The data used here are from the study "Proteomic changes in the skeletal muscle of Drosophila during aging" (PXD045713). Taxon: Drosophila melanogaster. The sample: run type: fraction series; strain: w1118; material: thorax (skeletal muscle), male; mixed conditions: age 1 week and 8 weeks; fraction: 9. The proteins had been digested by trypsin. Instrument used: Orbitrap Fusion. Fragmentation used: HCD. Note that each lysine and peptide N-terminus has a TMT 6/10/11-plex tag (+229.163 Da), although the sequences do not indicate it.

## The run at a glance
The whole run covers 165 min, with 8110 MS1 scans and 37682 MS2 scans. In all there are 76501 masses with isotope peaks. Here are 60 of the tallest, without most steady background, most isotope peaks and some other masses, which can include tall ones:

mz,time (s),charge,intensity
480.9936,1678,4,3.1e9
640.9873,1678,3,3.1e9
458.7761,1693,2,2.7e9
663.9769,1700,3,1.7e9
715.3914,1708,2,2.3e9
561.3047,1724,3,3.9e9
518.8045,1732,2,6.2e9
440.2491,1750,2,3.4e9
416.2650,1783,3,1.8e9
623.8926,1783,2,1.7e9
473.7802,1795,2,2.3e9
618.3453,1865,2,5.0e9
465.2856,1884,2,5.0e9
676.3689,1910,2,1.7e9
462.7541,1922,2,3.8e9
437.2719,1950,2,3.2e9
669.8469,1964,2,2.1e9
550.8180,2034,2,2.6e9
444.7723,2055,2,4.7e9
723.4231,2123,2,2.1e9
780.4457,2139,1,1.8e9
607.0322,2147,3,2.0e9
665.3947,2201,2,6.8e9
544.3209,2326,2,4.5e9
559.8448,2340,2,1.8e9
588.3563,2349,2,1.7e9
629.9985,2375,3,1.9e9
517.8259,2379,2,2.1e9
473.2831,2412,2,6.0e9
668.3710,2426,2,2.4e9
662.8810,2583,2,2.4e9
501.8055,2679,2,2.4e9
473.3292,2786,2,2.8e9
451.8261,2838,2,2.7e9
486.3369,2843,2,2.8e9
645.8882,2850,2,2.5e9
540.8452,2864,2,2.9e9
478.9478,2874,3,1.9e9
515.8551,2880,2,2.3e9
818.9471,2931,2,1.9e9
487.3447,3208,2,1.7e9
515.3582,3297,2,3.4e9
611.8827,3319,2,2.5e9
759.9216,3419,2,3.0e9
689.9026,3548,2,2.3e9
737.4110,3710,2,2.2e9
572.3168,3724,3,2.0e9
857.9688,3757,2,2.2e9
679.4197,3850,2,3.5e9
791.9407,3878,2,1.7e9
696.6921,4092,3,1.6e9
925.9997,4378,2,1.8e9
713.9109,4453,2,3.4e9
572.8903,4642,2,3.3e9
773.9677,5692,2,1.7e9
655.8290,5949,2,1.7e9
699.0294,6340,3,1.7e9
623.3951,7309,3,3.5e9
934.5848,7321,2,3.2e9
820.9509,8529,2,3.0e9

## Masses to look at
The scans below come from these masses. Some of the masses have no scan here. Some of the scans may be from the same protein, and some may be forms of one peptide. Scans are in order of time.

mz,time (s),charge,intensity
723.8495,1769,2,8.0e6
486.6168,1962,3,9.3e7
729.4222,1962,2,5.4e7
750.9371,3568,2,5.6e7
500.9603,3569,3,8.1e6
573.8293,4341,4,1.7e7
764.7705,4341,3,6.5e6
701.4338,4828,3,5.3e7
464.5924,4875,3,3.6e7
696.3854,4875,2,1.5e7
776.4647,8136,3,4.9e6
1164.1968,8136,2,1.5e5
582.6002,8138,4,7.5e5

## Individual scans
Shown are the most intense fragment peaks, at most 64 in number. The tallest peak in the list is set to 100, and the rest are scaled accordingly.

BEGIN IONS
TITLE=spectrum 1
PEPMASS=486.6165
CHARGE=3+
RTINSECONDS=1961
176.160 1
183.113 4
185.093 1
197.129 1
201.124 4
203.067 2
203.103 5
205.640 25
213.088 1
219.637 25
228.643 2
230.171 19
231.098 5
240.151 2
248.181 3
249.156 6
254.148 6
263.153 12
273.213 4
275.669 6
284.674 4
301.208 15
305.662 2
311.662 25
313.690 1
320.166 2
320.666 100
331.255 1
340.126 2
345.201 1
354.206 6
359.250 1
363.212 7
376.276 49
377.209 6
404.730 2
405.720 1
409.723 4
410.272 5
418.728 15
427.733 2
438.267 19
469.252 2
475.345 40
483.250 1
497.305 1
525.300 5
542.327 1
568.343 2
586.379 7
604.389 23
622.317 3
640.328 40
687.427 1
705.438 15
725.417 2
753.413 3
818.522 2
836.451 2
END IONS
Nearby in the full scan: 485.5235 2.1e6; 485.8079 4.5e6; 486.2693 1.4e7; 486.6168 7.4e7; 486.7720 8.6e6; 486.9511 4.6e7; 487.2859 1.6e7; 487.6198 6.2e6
Identified fragments:
320.67	b4 2+
376.28	y1
475.35	y2
640.33	b4
219.64	b2 2+
311.66	b4-H2O 2+
604.39	y3
230.17	cleaved tag
438.27	b2
705.44	y4
301.21	b1
418.73	b6-H2O 2+
263.15	b3 2+
586.38	y3-H2O
377.21	b5 2+
254.15	b3-H2O 2+
203.10	internal TE-CO
410.27	a2
231.10	internal TE
525.30	b3
273.21	a1
753.41	b5
622.32	b4-H2O
203.07	internal SD
818.52	y5
340.13	internal HSD
427.73	b6 2+
836.45	b6-H2O
725.42	a5
687.43	y4-H2O
497.31	a3
359.25	y1-NH3
213.09	internal TE-H2O
483.25	b7-H2O 2+
Call: AHSDLTEVK, probability 0.99
Protein: Sodium/calcium exchanger Calx (Calx, Q9VDG5)

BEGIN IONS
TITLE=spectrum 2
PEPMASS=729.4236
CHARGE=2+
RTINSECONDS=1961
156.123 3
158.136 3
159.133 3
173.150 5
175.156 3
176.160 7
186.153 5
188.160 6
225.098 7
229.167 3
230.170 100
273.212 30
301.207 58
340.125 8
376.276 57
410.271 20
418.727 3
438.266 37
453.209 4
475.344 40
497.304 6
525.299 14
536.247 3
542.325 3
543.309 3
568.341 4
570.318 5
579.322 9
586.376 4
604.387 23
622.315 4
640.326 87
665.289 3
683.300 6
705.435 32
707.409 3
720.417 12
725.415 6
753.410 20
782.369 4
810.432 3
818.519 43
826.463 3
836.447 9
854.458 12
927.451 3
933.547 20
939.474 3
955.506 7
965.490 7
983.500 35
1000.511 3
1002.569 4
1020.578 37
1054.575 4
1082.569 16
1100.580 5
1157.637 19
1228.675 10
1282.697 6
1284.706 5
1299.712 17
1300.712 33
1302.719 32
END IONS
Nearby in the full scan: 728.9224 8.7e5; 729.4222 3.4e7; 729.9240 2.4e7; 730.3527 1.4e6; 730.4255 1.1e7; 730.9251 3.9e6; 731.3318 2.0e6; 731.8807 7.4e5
Same neutral mass as scan 1, in a different charge state and at about the same time. Shared peaks include that scan's b3, b4, b5, y1, y2, y3, y4 and y5.
Identified fragments:
230.17	cleaved tag
640.33	b4
301.21	b1
376.28	y1
818.52	y5
475.34	y2
1020.58	y7
438.27	b2
983.50	b7
705.44	y4
273.21	a1
604.39	y3
410.27	a2
753.41	b5
933.55	y6
1157.64	y8
1082.57	b8
525.30	b3
854.46	b6
720.42	precursor-H2O 2+
836.45	b6-H2O
579.32	y8 2+
340.13	internal HSD
225.10	internal HS
955.51	a7
965.49	b7-H2O
497.30	a3
725.42	a5
570.32	y8-H2O 2+
453.21	internal HSDL
1054.58	a8
1002.57	y7-H2O
586.38	y3-H2O
622.32	b4-H2O
418.73	b6-H2O 2+
826.46	a6
Call: AHSDLTEVK, probability 0.99
Protein: Sodium/calcium exchanger Calx (Calx, Q9VDG5)

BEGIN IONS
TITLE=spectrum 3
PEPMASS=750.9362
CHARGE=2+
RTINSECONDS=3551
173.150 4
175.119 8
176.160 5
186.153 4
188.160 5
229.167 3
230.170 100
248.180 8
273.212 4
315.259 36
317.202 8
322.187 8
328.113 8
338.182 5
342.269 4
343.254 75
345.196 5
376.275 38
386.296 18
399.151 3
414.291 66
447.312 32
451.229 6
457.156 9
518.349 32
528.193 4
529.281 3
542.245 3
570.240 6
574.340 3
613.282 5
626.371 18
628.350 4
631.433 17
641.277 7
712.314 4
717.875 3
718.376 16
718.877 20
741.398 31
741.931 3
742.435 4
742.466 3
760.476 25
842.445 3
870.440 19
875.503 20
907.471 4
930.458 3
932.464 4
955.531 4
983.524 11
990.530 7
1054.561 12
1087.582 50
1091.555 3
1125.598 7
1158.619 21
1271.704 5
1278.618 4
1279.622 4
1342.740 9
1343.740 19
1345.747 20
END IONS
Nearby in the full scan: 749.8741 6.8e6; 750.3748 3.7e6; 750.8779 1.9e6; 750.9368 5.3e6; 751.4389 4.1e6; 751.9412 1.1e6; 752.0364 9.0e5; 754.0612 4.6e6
Identified fragments:
230.17	cleaved tag
343.25	b1
414.29	b2
1087.58	y8
376.28	y1
315.26	a1
447.31	y2
518.35	y3
741.40	b5
760.48	y5
1158.62	y9
875.50	y6
870.44	b6
626.37	b4
386.30	a2
631.43	y4
1054.56	b8
983.52	b7
457.16	internal PDDE
328.11	internal PDD
641.28	internal PDDELA
990.53	y7
1125.60	b9
570.24	internal PDDEL
955.53	a7
742.44	precursor-H2O 2+ M+1
742.47	y5-H2O
842.45	a6
399.15	internal APDD
741.93	precursor-H2O 2+
Call: LAPDDELAAK, probability 0.99
Protein: Sodium/calcium exchanger Calx (Calx, Q9VDG5)

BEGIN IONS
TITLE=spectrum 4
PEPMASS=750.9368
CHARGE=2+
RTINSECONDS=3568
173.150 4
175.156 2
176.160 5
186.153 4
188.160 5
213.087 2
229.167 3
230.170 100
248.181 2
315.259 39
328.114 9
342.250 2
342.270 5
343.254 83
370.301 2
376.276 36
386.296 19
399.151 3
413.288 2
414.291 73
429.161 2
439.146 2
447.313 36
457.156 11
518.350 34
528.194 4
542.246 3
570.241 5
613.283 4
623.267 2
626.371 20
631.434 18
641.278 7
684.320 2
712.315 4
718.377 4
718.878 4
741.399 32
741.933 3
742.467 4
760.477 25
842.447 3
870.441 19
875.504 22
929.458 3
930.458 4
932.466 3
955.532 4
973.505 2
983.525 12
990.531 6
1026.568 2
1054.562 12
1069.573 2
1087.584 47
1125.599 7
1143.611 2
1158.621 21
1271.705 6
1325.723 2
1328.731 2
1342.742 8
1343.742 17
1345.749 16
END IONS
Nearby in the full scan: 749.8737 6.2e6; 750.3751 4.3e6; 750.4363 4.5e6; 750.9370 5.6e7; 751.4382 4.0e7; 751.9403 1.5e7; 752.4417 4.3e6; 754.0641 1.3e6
Same precursor as scan 3 and at about the same time. The peaks in common include that scan's y2, y3, y4, y5, y6, y7, y8 and y9.
Identified fragments:
230.17	cleaved tag
343.25	b1
414.29	b2
1087.58	y8
315.26	a1
376.28	y1
447.31	y2
518.35	y3
741.40	b5
760.48	y5
875.50	y6
1158.62	y9
626.37	b4
386.30	a2
870.44	b6
631.43	y4
983.53	b7
1054.56	b8
457.16	internal PDDE
328.11	internal PDD
641.28	internal PDDELA
1125.60	b9
990.53	y7
570.24	internal PDDEL
955.53	a7
742.47	y5-H2O
842.45	a6
741.93	precursor-H2O 2+
399.15	internal APDD
213.09	internal PD
1026.57	a8
1069.57	y8-H2O
973.51	y7-NH3
Call: LAPDDELAAK, probability 0.99
Protein: Sodium/calcium exchanger Calx (Calx, Q9VDG5)

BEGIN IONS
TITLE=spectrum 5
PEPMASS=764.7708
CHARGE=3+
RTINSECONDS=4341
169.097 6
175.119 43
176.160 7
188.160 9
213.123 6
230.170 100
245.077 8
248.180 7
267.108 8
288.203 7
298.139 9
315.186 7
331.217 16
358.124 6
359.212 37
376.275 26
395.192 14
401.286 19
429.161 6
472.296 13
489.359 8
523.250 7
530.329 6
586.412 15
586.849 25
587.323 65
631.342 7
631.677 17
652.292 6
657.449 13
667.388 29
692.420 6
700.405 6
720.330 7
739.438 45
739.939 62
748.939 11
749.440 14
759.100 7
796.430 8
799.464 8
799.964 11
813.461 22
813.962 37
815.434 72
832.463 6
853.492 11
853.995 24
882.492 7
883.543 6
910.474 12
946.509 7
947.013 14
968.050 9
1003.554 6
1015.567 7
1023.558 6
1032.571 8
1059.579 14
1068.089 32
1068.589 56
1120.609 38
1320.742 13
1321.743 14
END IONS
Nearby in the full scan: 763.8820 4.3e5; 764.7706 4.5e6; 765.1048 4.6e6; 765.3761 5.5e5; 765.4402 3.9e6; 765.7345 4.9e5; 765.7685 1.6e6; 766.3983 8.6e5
Identified fragments:
230.17	cleaved tag
815.43	b5
587.32	b3
739.94	b9-H2O 2+
739.44	y10 2+
175.12	y1
1120.61	y9
359.21	b1
813.96	b10 2+ M+1
667.39	y5
586.85	b6 2+
813.46	b10 2+
401.29	y3
331.22	a1
749.44	b9 2+ M+1
947.01	b12 2+ M+1
472.30	b2
910.47	y7
853.49	y12 2+
748.94	b9 2+
267.11	internal EH
796.43	y6
720.33	internal PLNEHE
288.20	y2
759.10	precursor-NH3 3+
946.51	b12 2+
1023.56	y8
700.41	b4
530.33	y4
Call: ELDLDKPLNEHELIR, probability 0.99
Protein: Glycine cleavage system P protein (Gldc, Q9VH09)

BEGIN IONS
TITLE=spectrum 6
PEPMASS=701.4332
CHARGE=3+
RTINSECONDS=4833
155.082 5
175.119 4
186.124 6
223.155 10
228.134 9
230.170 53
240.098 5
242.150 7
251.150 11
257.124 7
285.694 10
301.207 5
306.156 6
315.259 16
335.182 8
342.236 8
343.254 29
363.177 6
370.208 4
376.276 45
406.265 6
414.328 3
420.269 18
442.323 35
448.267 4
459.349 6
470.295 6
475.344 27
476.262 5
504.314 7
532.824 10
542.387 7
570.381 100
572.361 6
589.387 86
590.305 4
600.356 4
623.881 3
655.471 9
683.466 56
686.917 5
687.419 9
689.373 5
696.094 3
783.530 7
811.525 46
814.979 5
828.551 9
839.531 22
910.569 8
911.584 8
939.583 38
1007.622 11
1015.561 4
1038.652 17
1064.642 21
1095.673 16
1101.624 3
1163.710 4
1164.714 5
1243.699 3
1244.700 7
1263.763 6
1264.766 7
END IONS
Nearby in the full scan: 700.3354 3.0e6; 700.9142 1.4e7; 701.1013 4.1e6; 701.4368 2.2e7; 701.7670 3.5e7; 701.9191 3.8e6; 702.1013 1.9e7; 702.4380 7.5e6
Identified fragments:
570.38	b3
589.39	y3
683.47	b4
230.17	cleaved tag
811.53	b5
376.28	y1
939.58	b6
442.32	b2
343.25	b1
475.34	y2
839.53	y5
1064.64	y8
420.27	y5 2+
1038.65	b7
315.26	a1
1095.67	b8
251.15	internal HL
1007.62	y7
223.16	internal HL-CO
532.82	y8 2+
655.47	a4
228.13	internal VQ
911.58	a6
910.57	y6
242.15	internal QI
1264.77	b10 M+1
504.31	y7 2+
257.12	internal QQ
783.53	a5
542.39	a3
572.36	y3-NH3
306.16	internal PAH
1263.76	b10
363.18	internal GPAH
1164.71	y9 M+1
155.08	internal GP
1163.71	y9
370.21	internal QIQ
414.33	a2
Call: IVQIQQVGPAHLNVK, probability 0.99
Protein: Heat shock protein 23 (Hsp23, P02516)

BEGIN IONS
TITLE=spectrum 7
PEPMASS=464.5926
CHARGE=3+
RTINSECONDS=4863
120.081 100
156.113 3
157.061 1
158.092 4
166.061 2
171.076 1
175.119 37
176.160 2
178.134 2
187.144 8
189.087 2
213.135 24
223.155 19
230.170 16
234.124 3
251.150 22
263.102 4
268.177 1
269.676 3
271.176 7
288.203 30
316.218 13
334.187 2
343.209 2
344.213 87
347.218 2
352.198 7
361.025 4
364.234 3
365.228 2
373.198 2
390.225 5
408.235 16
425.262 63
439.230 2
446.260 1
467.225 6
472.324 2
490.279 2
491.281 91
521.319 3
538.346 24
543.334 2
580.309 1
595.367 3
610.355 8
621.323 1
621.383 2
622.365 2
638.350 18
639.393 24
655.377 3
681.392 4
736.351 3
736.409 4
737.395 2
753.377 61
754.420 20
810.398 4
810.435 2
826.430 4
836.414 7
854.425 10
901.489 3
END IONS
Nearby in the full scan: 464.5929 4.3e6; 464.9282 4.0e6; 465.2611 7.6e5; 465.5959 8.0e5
Identified fragments:
120.08	immonium F
491.28	b2
344.21	b1
425.26	y3
753.38	b4
175.12	y1
288.20	y2
538.35	y4
213.14	y3 2+
639.39	y5
251.15	internal LH
754.42	y6
223.16	internal LH-CO
638.35	b3
408.24	y3-NH3
230.17	cleaved tag
316.22	a1
854.43	b5
610.36	a3
352.20	internal TLH
271.18	y2-NH3
836.41	b5-H2O
467.23	internal DTLH
826.43	a5
736.41	y6-H2O
263.10	internal FD
158.09	y1-NH3
269.68	y4 2+
364.23	internal LHI
736.35	b4-NH3
901.49	y7
521.32	y4-NH3
737.40	y6-NH3
621.38	y5-H2O
622.37	y5-NH3
334.19	internal TLH-H2O
621.32	b3-NH3
Call: NFFDTLHIR, probability 0.99
Protein: Glycine cleavage system P protein (Gldc, Q9VH09)

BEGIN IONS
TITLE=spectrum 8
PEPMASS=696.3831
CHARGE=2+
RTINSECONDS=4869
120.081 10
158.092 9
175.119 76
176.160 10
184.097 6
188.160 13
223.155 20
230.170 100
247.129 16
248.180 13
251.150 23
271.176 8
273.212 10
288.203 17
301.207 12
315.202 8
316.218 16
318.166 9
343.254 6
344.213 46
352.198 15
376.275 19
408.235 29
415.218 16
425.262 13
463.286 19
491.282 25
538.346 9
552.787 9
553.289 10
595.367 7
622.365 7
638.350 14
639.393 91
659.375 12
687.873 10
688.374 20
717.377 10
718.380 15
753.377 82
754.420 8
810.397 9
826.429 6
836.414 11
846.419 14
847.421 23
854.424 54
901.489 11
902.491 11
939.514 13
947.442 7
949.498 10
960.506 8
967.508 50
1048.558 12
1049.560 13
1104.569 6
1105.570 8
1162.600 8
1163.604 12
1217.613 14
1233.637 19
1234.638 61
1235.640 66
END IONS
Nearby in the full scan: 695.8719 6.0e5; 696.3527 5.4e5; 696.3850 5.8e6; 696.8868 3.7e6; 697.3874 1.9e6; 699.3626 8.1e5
The same neutral mass as scan 7, at another charge and at about the same time. The peaks in common include that scan's b5, y1, y2, y3, y4, y5, y6 and y7.
Identified fragments:
230.17	cleaved tag
639.39	y5
753.38	b4
175.12	y1
854.42	b5
967.51	b6
344.21	b1
408.24	y3-NH3
491.28	b2
251.15	internal LH
223.16	internal LH-CO
463.29	a2
288.20	y2
316.22	a1
352.20	internal TLH
638.35	b3
425.26	y3
939.51	a6
1049.56	y8 M+1
1048.56	y8
836.41	b5-H2O
902.49	y7 M+1
901.49	y7
120.08	immonium F
949.50	b6-H2O
687.87	precursor-NH3 2+
553.29	b7 2+ M+1
158.09	y1-NH3
538.35	y4
552.79	b7 2+
271.18	y2-NH3
754.42	y6
1105.57	b7 M+1
622.37	y5-NH3
1104.57	b7
826.43	a5
Call: NFFDTLHIR, probability 0.99
Protein: Glycine cleavage system P protein (Gldc, Q9VH09)

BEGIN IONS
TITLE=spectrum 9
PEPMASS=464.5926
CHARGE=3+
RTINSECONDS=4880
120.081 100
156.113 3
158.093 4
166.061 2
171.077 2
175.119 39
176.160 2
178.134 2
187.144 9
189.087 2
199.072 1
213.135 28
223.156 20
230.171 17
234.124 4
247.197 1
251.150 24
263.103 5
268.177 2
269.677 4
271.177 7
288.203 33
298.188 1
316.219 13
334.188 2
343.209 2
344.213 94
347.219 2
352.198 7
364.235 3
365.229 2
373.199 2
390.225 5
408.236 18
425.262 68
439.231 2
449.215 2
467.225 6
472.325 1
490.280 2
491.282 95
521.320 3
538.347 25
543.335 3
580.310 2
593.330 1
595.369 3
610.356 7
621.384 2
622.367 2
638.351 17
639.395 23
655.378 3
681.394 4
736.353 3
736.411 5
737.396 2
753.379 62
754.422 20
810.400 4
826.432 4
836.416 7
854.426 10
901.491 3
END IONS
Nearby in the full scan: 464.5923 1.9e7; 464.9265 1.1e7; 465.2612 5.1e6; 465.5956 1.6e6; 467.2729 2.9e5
The same precursor as scan 7 and at about the same time. The peaks in common include scan 7's y2, y3, y3 2+, y4, y4 2+, y5, y6 and y7.
Identified fragments:
120.08	immonium F
491.28	b2
344.21	b1
425.26	y3
753.38	b4
175.12	y1
288.20	y2
213.14	y3 2+
538.35	y4
251.15	internal LH
639.40	y5
754.42	y6
223.16	internal LH-CO
408.24	y3-NH3
638.35	b3
230.17	cleaved tag
316.22	a1
854.43	b5
352.20	internal TLH
271.18	y2-NH3
610.36	a3
836.42	b5-H2O
467.23	internal DTLH
263.10	internal FD
736.41	y6-H2O
826.43	a5
158.09	y1-NH3
269.68	y4 2+
521.32	y4-NH3
364.24	internal LHI
736.35	b4-NH3
901.49	y7
622.37	y5-NH3
737.40	y6-NH3
621.38	y5-H2O
334.19	internal TLH-H2O
Call: NFFDTLHIR, probability 0.99
Protein: Glycine cleavage system P protein (Gldc, Q9VH09)

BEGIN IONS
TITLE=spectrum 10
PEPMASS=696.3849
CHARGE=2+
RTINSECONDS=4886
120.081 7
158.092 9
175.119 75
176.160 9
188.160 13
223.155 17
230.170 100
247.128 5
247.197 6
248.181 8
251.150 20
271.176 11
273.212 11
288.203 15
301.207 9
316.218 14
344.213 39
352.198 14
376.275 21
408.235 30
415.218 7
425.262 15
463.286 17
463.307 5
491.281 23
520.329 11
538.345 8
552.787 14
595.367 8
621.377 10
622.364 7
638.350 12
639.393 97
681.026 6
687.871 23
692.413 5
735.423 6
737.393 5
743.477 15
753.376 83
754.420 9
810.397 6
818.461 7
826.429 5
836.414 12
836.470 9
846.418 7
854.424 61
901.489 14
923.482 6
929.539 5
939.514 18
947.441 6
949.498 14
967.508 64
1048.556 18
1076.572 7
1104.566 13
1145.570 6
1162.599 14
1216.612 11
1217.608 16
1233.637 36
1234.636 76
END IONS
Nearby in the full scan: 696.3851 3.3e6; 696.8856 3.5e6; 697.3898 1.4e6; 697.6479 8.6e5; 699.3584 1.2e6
The same neutral mass as scan 7, in a different charge state and at about the same time. Shared peaks include scan 7's b5, y1, y2, y3, y4, y5, y6 and y7.
Identified fragments:
230.17	cleaved tag
639.39	y5
753.38	b4
175.12	y1
967.51	b6
854.42	b5
344.21	b1
408.24	y3-NH3
687.87	precursor-NH3 2+
491.28	b2
251.15	internal LH
1048.56	y8
939.51	a6
223.16	internal LH-CO
463.29	a2
425.26	y3
288.20	y2
316.22	a1
901.49	y7
552.79	b7 2+
949.50	b6-H2O
352.20	internal TLH
1104.57	b7
638.35	b3
836.41	b5-H2O
271.18	y2-NH3
621.38	y5-H2O
158.09	y1-NH3
754.42	y6
538.35	y4
120.08	immonium F
622.36	y5-NH3
1076.57	a7
826.43	a5
737.39	y6-NH3
Call: NFFDTLHIR, probability 0.99
Protein: Glycine cleavage system P protein (Gldc, Q9VH09)

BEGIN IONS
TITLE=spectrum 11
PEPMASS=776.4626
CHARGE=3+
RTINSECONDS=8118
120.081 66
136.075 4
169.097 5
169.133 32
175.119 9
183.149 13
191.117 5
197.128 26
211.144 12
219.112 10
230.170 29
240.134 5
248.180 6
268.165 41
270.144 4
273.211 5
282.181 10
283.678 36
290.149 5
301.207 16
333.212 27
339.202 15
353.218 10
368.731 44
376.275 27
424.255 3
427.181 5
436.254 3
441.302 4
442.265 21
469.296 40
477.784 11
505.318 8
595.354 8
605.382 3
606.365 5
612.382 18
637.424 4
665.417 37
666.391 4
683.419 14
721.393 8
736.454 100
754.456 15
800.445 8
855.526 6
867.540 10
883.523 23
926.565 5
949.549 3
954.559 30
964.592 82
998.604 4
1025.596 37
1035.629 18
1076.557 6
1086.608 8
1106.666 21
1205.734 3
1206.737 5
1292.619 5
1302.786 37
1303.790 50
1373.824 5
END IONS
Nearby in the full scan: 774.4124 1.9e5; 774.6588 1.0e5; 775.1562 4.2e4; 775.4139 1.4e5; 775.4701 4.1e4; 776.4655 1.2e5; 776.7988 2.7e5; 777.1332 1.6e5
Identified fragments:
736.45	b6
964.59	y9
120.08	immonium F
1303.79	y13 M+1
268.17	internal APV
469.30	b3
1025.60	b9
1302.79	y13
665.42	b5
169.13	internal PV-CO
954.56	b8
230.17	cleaved tag
197.13	internal PV
883.52	b7
1106.67	y11
1035.63	y10
612.38	y5
301.21	b1
339.20	internal APVA
754.46	y7
683.42	y6
183.15	internal PL-CO
211.14	internal PL
219.11	internal AF
867.54	y8
353.22	internal AAPL
282.18	internal APL
175.12	y1
595.35	y5-NH3
855.53	a7
273.21	a1
191.12	internal AF-CO
169.10	internal PA
926.57	a8
290.15	internal AFA
1373.82	y14
240.13	internal AAP
441.30	a3
666.39	y6-NH3
637.42	a5
1205.73	y12
436.25	internal PAPVA
Call: APAPVAFAAPVAAPLAAPILNR, probability 0.99
Protein: Uncharacterized protein (Dmel\CG14095, Q9VVZ4)

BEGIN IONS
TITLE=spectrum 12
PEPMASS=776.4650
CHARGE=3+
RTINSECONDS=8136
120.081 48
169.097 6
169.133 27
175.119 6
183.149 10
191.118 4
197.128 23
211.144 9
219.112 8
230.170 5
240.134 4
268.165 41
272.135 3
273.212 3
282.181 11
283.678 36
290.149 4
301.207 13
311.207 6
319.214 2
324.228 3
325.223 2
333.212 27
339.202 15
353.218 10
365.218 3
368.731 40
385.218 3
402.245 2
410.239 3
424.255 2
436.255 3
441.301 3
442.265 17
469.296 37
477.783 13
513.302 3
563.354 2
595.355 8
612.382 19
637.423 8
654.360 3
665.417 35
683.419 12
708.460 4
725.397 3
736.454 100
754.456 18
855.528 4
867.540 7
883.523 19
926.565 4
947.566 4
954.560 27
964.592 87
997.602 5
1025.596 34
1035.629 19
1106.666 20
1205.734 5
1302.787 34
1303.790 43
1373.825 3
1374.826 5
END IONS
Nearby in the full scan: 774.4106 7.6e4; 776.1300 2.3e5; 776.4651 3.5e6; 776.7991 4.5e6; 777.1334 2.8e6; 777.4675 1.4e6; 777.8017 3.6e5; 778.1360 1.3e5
Same precursor as scan 11 and at about the same time. Shared peaks include scan 11's y7, y8, y9, y10, y11, y12, y13 and y14.
Identified fragments:
736.45	b6
964.59	y9
120.08	immonium F
1303.79	y13 M+1
268.17	internal APV
469.30	b3
665.42	b5
1302.79	y13
1025.60	b9
169.13	internal PV-CO
954.56	b8
197.13	internal PV
1106.67	y11
1035.63	y10
883.52	b7
612.38	y5
754.46	y7
339.20	internal APVA
301.21	b1
683.42	y6
282.18	internal APL
183.15	internal PL-CO
353.22	internal AAPL
211.14	internal PL
219.11	internal AF
595.36	y5-NH3
637.42	a5
867.54	y8
169.10	internal PA
175.12	y1
230.17	cleaved tag
997.60	a9
1205.73	y12
1374.83	y14 M+1
855.53	a7
708.46	a6
947.57	y9-NH3
290.15	internal AFA
191.12	internal AF-CO
926.57	a8
240.13	internal AAP
365.22	internal PAPV
436.26	internal PAPVA
441.30	a3
1373.83	y14
385.22	y3-NH3
272.14	y2-NH3
273.21	a1
324.23	internal PIL
563.35	internal PLAAPI
402.25	y3
Call: APAPVAFAAPVAAPLAAPILNR, probability 0.99
Protein: Uncharacterized protein (Dmel\CG14095, Q9VVZ4)

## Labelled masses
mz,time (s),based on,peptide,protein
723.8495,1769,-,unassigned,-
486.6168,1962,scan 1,AHSDLTEVK,Calx
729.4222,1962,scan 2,AHSDLTEVK,Calx
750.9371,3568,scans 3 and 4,LAPDDELAAK,Calx
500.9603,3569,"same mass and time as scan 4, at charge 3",LAPDDELAAK,Calx
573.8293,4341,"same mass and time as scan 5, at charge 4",ELDLDKPLNEHELIR,Gldc
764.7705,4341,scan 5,ELDLDKPLNEHELIR,Gldc
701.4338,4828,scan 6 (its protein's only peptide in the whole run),IVQIQQVGPAHLNVK,Hsp23 (rests on one peptide)
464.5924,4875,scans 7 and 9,NFFDTLHIR,Gldc
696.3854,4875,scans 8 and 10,NFFDTLHIR,Gldc
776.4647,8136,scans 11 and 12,APAPVAFAAPVAAPLAAPILNR,Uncharacterized protein (Q9VVZ4)
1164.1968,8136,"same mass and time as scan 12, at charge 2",APAPVAFAAPVAAPLAAPILNR,Uncharacterized protein (Q9VVZ4)
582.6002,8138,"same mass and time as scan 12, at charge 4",APAPVAFAAPVAAPLAAPILNR,Uncharacterized protein (Q9VVZ4)

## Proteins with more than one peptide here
- Scans 1, 2, 3 and 4: 2 peptides of Sodium/calcium exchanger Calx (Calx, Q9VDG5). These scans cover residues 419-427 and 647-656 of its 950 residues.
- Scans 5, 7, 8, 9 and 10: 2 peptides of Glycine cleavage system P protein (Gldc, Q9VH09). These scans cover residues 78-92 and 407-415 of its 985 residues.